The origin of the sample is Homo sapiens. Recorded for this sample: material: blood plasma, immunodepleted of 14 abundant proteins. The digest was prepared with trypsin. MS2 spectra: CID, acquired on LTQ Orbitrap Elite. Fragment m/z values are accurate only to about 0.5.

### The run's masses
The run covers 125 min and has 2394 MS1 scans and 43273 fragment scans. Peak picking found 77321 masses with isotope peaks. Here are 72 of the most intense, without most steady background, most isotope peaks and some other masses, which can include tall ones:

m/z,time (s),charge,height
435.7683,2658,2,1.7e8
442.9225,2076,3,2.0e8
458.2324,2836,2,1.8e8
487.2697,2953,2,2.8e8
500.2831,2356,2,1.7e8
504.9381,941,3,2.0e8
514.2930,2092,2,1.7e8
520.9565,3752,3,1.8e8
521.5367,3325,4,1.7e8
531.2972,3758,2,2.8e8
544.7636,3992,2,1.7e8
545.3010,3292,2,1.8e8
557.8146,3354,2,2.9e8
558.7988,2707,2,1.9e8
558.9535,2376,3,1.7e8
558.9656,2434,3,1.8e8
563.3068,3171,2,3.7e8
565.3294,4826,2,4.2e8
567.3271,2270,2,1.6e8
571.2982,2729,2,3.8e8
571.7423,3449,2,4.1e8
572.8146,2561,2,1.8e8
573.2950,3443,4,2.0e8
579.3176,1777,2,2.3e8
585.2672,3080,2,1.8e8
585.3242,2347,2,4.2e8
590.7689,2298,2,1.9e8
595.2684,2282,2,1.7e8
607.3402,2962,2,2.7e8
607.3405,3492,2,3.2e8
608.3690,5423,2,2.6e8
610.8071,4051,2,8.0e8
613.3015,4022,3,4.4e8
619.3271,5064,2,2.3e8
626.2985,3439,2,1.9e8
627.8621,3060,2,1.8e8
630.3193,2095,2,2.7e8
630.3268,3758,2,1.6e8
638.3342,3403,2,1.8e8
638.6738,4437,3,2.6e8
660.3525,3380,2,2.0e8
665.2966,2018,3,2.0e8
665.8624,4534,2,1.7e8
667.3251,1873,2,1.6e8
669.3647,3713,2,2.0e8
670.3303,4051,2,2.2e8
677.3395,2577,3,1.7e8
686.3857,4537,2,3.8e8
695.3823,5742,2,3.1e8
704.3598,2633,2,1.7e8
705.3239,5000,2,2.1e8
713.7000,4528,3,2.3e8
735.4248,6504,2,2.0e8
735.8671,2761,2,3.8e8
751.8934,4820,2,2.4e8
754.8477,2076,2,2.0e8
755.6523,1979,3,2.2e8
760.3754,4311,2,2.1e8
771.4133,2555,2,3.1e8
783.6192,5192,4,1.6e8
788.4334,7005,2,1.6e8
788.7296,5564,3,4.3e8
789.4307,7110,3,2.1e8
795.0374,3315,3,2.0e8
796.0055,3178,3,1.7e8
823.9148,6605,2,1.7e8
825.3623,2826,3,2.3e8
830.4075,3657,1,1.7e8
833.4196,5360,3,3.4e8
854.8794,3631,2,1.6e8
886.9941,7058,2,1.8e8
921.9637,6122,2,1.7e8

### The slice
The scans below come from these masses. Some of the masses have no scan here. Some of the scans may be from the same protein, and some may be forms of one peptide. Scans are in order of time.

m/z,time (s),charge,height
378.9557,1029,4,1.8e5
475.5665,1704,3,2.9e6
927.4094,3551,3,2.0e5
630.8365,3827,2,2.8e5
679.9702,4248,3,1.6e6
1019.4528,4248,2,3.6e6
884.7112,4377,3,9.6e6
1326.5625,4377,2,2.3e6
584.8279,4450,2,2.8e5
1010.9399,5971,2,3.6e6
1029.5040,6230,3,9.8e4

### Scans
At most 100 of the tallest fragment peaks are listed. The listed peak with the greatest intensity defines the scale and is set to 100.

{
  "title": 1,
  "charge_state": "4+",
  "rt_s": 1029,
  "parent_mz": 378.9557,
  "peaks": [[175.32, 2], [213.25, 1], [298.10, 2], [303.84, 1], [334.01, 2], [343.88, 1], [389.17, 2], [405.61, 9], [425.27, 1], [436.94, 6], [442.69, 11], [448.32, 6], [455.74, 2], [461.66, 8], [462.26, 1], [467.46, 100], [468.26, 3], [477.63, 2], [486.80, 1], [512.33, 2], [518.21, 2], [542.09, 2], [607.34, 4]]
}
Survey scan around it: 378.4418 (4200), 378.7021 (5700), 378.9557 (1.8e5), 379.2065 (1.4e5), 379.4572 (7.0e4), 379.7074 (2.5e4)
Interpreted peaks: 405.61 -> y3, 467.46 -> b3
Interpretation: FYRQLLLTADDR via the M+2 peak
Assignment confidence: 0.55
Runners-up: none of these - 0.45

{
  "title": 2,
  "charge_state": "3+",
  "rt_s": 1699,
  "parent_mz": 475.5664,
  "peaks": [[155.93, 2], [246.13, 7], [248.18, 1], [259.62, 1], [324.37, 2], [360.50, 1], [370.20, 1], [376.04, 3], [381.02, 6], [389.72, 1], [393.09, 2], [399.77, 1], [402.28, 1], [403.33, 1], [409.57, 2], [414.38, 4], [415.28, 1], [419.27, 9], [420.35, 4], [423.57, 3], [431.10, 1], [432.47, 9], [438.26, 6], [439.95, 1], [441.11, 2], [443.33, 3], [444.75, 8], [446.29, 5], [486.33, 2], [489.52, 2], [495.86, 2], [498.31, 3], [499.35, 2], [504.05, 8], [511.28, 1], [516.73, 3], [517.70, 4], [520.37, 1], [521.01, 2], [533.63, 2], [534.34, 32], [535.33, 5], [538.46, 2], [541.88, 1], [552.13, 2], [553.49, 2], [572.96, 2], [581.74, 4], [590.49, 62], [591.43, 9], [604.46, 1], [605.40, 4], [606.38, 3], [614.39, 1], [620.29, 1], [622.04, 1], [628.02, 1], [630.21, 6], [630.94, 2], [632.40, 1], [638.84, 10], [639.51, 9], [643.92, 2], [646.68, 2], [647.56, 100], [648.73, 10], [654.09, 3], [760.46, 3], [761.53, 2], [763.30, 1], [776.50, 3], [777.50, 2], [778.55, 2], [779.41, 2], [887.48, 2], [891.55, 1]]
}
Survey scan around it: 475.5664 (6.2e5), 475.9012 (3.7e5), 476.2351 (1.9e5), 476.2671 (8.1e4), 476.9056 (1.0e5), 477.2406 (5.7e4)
Interpreted peaks: 419.27 -> y3, 534.34 -> y4, 647.56 -> y5, 590.49 -> b5, 504.05 -> b9²⁺, 535.33 -> y4 iso1, 591.43 -> b5 iso1, 648.73 -> y5 iso1
Interpretation: VDEFVGMLDMLR
Assignment confidence: 0.90
Runners-up: none found

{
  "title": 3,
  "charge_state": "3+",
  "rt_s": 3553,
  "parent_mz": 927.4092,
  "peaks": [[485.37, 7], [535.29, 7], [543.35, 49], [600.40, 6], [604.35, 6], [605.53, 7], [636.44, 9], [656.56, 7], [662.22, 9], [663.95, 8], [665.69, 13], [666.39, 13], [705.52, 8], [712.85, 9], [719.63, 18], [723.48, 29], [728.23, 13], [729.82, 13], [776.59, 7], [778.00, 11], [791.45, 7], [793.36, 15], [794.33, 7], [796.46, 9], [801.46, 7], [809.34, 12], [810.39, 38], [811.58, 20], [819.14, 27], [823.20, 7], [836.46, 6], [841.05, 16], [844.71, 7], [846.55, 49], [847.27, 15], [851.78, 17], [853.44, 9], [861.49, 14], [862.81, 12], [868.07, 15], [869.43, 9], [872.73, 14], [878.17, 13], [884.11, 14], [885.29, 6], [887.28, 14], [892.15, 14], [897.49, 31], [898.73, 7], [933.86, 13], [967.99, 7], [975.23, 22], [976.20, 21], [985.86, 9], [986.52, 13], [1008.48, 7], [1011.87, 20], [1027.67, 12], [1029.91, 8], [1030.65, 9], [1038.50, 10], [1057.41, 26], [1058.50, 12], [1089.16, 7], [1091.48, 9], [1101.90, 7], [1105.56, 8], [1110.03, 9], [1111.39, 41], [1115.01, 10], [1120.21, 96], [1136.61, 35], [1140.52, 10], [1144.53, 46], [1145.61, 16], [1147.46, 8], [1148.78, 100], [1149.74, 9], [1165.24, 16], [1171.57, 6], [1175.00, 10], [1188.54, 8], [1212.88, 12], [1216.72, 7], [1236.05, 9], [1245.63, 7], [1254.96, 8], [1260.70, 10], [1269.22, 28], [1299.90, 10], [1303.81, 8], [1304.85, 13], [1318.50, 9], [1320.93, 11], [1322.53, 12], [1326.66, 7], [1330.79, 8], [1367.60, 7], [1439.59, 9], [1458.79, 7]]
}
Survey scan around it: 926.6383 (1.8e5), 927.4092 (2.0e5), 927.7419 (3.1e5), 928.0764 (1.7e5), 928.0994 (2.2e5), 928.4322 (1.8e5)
Interpreted peaks: 535.29 -> y4, 636.44 -> y5, 723.48 -> y6, 810.39 -> y7, 897.49 -> y8, 1057.41 -> y9, 1144.53 -> y10, 1458.79 -> y13, 729.82 -> y13²⁺, 823.20 -> y14²⁺, 1089.16 -> y19²⁺, 604.35 -> b6, 1136.61 -> b11, 662.22 -> b12²⁺, 719.63 -> b13²⁺, 819.14 -> b15²⁺, 1303.81 -> b24²⁺, 1165.24 -> b22-H2O²⁺, 811.58 -> y7 iso1, 1058.50 -> y9 iso1
Interpretation: KFGGTIC[+57.0215]SGDIWDQASC[+57.0215]SSSTTC[+57.0215]VR
Assignment confidence: 0.99
Runners-up: none found

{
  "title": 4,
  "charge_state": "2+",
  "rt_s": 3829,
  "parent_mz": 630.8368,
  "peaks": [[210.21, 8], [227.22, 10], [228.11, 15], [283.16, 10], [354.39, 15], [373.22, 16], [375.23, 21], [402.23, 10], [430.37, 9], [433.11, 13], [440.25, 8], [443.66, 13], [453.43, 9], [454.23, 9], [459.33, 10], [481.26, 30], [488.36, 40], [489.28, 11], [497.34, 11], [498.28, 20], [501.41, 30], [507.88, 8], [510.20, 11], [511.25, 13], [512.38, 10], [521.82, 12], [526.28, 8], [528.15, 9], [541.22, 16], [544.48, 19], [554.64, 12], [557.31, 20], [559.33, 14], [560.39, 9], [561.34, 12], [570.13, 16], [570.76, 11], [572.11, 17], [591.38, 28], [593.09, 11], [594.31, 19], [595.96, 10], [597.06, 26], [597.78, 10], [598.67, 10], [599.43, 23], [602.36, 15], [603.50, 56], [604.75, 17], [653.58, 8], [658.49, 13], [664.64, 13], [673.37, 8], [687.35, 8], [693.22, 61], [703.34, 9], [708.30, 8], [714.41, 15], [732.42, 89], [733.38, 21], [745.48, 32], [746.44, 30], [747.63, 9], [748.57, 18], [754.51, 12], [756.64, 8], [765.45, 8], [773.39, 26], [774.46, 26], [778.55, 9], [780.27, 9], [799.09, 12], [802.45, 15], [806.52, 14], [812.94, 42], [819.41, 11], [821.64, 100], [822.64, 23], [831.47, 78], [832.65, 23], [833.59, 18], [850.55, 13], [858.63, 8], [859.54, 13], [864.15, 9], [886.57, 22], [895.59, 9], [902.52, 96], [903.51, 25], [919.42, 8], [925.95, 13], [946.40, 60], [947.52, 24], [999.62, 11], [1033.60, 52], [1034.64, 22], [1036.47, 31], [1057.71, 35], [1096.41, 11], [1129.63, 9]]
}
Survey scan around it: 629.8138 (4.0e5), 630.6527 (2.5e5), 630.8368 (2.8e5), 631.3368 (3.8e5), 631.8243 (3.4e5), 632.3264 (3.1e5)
Interpreted peaks: 375.23 -> y3, 488.36 -> y4, 603.50 -> y5, 732.42 -> y6, 831.47 -> y7, 902.52 -> y8, 1033.60 -> y9, 228.11 -> b2, 430.37 -> b4, 773.39 -> b7, 886.57 -> b8, 999.62 -> b9, 714.41 -> y6-H2O, 210.21 -> b2-H2O, 402.23 -> a4, 489.28 -> y4 iso1, 733.38 -> y6 iso1, 832.65 -> y7 iso1, 903.51 -> y8 iso1, 1034.64 -> y9 iso1
Interpretation: [+27.9949]-KAMAVEDIISR
Assignment confidence: 0.45
Runners-up: K[+27.9949]AMAVEDIISR - 0.30; none of these - 0.25
The peaks do not settle the modification site.

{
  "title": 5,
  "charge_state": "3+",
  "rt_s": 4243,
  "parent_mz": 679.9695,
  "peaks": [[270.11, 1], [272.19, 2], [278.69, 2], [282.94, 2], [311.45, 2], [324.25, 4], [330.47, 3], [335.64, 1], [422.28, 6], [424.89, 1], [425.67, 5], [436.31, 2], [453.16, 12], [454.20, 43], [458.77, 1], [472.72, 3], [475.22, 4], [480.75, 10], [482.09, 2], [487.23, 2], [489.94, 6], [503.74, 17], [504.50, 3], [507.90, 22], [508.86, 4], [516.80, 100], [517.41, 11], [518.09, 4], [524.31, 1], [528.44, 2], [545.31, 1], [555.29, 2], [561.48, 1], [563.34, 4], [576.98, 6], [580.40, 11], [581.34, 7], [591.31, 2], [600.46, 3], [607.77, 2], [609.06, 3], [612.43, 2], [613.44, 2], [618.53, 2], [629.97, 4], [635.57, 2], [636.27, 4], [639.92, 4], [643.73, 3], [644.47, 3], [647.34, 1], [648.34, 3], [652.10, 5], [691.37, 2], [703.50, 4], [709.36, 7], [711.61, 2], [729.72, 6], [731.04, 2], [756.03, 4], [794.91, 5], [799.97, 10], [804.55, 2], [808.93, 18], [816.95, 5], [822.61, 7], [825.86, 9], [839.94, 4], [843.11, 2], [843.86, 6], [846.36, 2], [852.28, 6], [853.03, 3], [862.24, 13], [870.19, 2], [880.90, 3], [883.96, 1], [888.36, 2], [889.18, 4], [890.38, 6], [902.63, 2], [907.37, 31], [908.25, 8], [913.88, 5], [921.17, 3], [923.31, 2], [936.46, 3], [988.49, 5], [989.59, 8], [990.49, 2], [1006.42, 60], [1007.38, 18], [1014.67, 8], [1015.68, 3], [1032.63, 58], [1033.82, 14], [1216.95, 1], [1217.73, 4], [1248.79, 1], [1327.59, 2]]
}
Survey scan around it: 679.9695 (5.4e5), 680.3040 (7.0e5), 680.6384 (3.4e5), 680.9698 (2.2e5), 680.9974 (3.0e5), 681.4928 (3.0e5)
Interpreted peaks: 422.28 -> y3, 580.40 -> y5, 709.36 -> y6, 822.61 -> y7, 1032.63 -> y9, 516.80 -> y9²⁺, 652.10 -> y12²⁺, 862.24 -> y15²⁺, 475.22 -> b4, 907.37 -> b8, 454.20 -> b8²⁺, 1006.42 -> b9, 503.74 -> b9²⁺, 808.93 -> b15²⁺, 563.34 -> y5-NH3, 804.55 -> y7-H2O, 507.90 -> y9-H2O²⁺, 890.38 -> b8-NH3, 988.49 -> b9-H2O, 799.97 -> b15-H2O²⁺, 908.25 -> b8 iso1, 1007.38 -> b9 iso1, 1033.82 -> y9 iso1
Interpretation: C[+57.0215]GPC[+57.0215]FNNGVPILEGTSC[+57.0215]R
Assignment confidence: 0.99
Runners-up: none found

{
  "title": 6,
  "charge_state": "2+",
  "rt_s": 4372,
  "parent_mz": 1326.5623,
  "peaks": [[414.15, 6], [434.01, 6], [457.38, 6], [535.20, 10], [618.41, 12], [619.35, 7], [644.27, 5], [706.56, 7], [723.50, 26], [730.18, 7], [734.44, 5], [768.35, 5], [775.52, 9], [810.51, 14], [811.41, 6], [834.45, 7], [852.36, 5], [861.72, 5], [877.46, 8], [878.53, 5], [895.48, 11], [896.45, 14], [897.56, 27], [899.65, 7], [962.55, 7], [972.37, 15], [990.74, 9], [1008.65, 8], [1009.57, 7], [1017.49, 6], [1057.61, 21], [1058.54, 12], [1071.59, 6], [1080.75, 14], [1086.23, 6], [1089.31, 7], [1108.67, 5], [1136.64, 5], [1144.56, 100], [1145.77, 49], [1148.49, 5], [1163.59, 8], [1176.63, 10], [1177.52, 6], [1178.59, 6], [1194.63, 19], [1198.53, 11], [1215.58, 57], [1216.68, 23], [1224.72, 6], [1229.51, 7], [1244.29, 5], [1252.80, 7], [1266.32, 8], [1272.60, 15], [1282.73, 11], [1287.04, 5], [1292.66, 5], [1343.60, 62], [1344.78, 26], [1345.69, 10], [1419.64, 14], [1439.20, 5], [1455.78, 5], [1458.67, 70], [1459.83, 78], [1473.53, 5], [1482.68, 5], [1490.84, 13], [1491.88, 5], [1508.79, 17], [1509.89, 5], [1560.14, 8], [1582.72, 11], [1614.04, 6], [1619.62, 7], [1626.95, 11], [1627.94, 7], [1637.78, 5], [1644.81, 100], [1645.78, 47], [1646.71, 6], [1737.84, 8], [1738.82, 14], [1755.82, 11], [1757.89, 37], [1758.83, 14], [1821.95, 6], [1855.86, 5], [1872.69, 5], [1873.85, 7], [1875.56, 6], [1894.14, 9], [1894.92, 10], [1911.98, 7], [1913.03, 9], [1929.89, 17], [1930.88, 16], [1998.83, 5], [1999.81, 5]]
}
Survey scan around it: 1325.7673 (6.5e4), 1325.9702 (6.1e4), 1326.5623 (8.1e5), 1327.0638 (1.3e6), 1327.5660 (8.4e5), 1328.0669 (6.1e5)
Against scan 3, the neutral mass is about 128.10 Da lighter. Recurring here: that scan's y7, y8, y9, y10, y13 and y19²⁺. Moved by the same mass: scan 3's b11 to 1008.65 (b10 here).
Interpreted peaks: 810.51 -> y7, 897.56 -> y8, 1057.61 -> y9, 1144.56 -> y10, 1215.58 -> y11, 1343.60 -> y12, 1458.67 -> y13, 1644.81 -> y14, 1757.89 -> y15, 1089.31 -> y19²⁺, 1224.72 -> y22²⁺, 895.48 -> b9, 1008.65 -> b10, 1194.63 -> b11, 1508.79 -> b14, 1755.82 -> b16, 1198.53 -> y11-NH3, 1855.86 -> y16-NH3, 877.46 -> b9-H2O, 1176.63 -> b11-H2O, 1292.66 -> b12-NH3, 1419.64 -> b13-H2O, 1490.84 -> b14-H2O, 1737.84 -> b16-H2O, 1738.82 -> b16-NH3, 618.41 -> b6-H2O or y5-H2O, 723.50 -> y6 or b7, 1929.89 -> y17 or b18, 811.41 -> y7 iso1, 878.53 -> b9-H2O iso1, 1009.57 -> b10 iso1, 1058.54 -> y9 iso1, 1177.52 -> b11-H2O iso1, 1216.68 -> y11 iso1, 1344.78 -> y12 iso1, 1459.83 -> y13 iso1, 1509.89 -> b14 iso1, 1645.78 -> y14 iso1, 1758.83 -> y15 iso1
Interpretation: FGGTIC[+57.0215]SGDIWDQASC[+57.0215]SSSTTC[+57.0215]VR
Assignment confidence: 0.99
Runners-up: none found

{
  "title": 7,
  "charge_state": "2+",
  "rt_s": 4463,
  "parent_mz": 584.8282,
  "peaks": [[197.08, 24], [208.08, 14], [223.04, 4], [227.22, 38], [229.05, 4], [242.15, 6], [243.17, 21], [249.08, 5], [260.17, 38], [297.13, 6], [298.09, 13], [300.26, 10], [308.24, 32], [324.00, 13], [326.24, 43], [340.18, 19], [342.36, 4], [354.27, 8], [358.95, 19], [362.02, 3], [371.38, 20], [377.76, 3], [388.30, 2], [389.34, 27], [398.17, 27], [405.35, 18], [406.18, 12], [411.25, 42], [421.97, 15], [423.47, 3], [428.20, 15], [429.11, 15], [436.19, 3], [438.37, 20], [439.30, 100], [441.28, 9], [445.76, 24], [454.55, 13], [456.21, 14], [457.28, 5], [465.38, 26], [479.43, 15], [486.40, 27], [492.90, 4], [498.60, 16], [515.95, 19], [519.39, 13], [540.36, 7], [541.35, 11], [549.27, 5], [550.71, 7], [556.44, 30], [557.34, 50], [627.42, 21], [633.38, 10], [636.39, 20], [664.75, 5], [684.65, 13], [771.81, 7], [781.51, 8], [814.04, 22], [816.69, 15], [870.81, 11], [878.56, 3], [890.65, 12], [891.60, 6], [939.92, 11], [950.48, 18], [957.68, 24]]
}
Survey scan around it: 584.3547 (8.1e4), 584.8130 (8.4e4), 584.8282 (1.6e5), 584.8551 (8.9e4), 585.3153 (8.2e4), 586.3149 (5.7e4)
Interpreted peaks: no assignments
Interpretation: unknown

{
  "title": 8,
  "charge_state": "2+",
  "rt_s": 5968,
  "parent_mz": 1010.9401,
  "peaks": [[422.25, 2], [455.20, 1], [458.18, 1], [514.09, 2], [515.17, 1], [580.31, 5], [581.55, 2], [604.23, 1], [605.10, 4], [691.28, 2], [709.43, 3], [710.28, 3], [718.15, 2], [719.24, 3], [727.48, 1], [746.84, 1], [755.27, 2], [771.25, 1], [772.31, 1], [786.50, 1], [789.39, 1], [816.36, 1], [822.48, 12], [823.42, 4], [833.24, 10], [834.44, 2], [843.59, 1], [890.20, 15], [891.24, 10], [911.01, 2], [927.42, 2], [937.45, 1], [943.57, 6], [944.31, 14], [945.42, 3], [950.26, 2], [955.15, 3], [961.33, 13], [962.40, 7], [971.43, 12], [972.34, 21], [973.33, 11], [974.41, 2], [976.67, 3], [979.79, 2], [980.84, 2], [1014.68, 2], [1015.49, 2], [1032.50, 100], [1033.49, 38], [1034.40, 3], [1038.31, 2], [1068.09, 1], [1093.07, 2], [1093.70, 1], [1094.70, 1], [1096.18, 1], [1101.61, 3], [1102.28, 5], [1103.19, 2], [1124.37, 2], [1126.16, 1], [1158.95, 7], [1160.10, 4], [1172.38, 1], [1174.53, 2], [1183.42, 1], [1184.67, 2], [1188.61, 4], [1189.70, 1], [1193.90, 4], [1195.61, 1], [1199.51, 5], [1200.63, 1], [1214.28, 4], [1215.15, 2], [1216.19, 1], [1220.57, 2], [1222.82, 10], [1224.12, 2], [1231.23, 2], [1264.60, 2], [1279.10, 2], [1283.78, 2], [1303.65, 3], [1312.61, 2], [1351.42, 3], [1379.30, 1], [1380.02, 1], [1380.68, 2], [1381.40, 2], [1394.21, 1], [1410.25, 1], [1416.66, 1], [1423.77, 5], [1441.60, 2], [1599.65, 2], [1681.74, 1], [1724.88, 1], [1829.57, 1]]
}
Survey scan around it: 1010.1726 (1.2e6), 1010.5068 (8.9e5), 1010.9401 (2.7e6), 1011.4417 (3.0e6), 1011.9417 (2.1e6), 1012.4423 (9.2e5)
Against scan 5, this peptide measures about 17.02 Da lighter. The peaks in common include scan 5's y5, y6, y7 and y9. Shifted by that mass: that scan's b8 to 890.20.
Interpreted peaks: 580.31 -> y5, 709.43 -> y6, 822.48 -> y7, 1032.50 -> y9, 1188.61 -> y11, 605.10 -> b5, 719.24 -> b6, 833.24 -> b7, 890.20 -> b8, 1199.51 -> b11, 1599.65 -> b15, 1015.49 -> y9-NH3, 971.43 -> b9-H2O, 972.34 -> b9-NH3, 961.33 -> a9, 823.42 -> y7 iso1, 834.44 -> b7 iso1, 891.24 -> b8 iso1, 973.33 -> b9-NH3 iso1, 1033.49 -> y9 iso1, 1189.70 -> y11 iso1, 1200.63 -> b11 iso1
Interpretation: C[+39.9949]GPC[+57.0215]FNNGVPILEGTSC[+57.0215]R
Assignment confidence: 0.75
Runners-up: none of these - 0.25

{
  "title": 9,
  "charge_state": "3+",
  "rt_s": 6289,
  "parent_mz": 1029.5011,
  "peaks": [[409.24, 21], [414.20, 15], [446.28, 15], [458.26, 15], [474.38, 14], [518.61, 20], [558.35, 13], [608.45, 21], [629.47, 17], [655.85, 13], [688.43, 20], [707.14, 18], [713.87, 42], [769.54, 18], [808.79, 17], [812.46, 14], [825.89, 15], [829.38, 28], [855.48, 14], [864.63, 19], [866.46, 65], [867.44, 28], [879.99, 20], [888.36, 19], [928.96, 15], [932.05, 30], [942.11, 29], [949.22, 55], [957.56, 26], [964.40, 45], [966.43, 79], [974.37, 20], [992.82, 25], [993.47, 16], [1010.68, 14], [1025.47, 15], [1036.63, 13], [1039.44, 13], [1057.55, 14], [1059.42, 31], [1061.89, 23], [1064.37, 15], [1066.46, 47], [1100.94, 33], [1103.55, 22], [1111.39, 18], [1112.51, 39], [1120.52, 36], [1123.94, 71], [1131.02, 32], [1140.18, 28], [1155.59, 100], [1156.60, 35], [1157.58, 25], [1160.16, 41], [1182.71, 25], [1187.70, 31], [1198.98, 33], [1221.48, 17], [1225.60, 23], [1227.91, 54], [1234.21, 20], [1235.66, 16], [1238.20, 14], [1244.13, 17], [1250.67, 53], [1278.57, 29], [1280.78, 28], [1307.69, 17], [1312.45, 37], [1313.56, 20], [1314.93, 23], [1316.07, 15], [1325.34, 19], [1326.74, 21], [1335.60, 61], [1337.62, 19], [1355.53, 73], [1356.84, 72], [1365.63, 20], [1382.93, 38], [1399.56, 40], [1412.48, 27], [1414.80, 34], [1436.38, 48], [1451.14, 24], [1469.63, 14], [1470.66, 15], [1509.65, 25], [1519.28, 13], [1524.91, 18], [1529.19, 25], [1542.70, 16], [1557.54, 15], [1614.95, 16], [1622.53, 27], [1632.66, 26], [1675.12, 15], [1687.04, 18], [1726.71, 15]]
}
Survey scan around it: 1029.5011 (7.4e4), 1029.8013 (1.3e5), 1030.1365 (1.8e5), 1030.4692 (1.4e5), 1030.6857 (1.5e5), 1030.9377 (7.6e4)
Interpreted peaks: 474.38 -> y4, 1155.59 -> y9, 1382.93 -> y12, 808.79 -> y14²⁺, 866.46 -> y23³⁺, 812.46 -> b7, 949.22 -> b8, 1225.60 -> b10, 1326.74 -> b11, 1557.54 -> b14, 966.43 -> b18²⁺, 1250.67 -> b22²⁺, 1356.84 -> b24²⁺, 957.56 -> b18-H2O²⁺, 1103.55 -> b20-H2O²⁺, 1112.51 -> b9 or b20²⁺, 1470.66 -> b13 or b26²⁺, 1156.60 -> y9 iso1
Interpretation: FIN[+0.9840]DYGTHYITSGSM[+15.9949]GGIYEYILVIDK
Assignment confidence: 0.90
Runners-up: none found

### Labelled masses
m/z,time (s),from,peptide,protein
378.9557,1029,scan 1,FYRQLLLTADDR via the M+2 peak (uncertain),"ALDOA, if the peptide is right"
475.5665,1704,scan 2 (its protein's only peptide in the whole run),VDEFVGMLDMLR,BLOC1S4 (rests on one peptide)
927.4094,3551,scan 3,KFGGTIC[+57.0215]SGDIWDQASC[+57.0215]SSSTTC[+57.0215]VR,C8A
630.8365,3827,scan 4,[+27.9949]-KAMAVEDIISR (only a guess),"C8A, if the peptide is right"
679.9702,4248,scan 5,C[+57.0215]GPC[+57.0215]FNNGVPILEGTSC[+57.0215]R,C8A
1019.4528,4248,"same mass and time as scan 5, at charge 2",C[+57.0215]GPC[+57.0215]FNNGVPILEGTSC[+57.0215]R,C8A
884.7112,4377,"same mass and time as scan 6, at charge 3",FGGTIC[+57.0215]SGDIWDQASC[+57.0215]SSSTTC[+57.0215]VR,C8A
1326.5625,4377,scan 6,FGGTIC[+57.0215]SGDIWDQASC[+57.0215]SSSTTC[+57.0215]VR,C8A
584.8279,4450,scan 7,unassigned,-
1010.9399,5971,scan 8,C[+39.9949]GPC[+57.0215]FNNGVPILEGTSC[+57.0215]R (uncertain),"C8A, if the peptide is right"
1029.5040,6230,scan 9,FIN[+0.9840]DYGTHYITSGSM[+15.9949]GGIYEYILVIDK,C8A

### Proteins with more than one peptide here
- Scans 3, 5, 6 and 9: 4 peptides of Complement component C8 alpha chain (C8A, P07357). These scans cover residues 68-92, 333-359 and 499-516 of its 584 residues. Scans 4 and 8 may belong here too.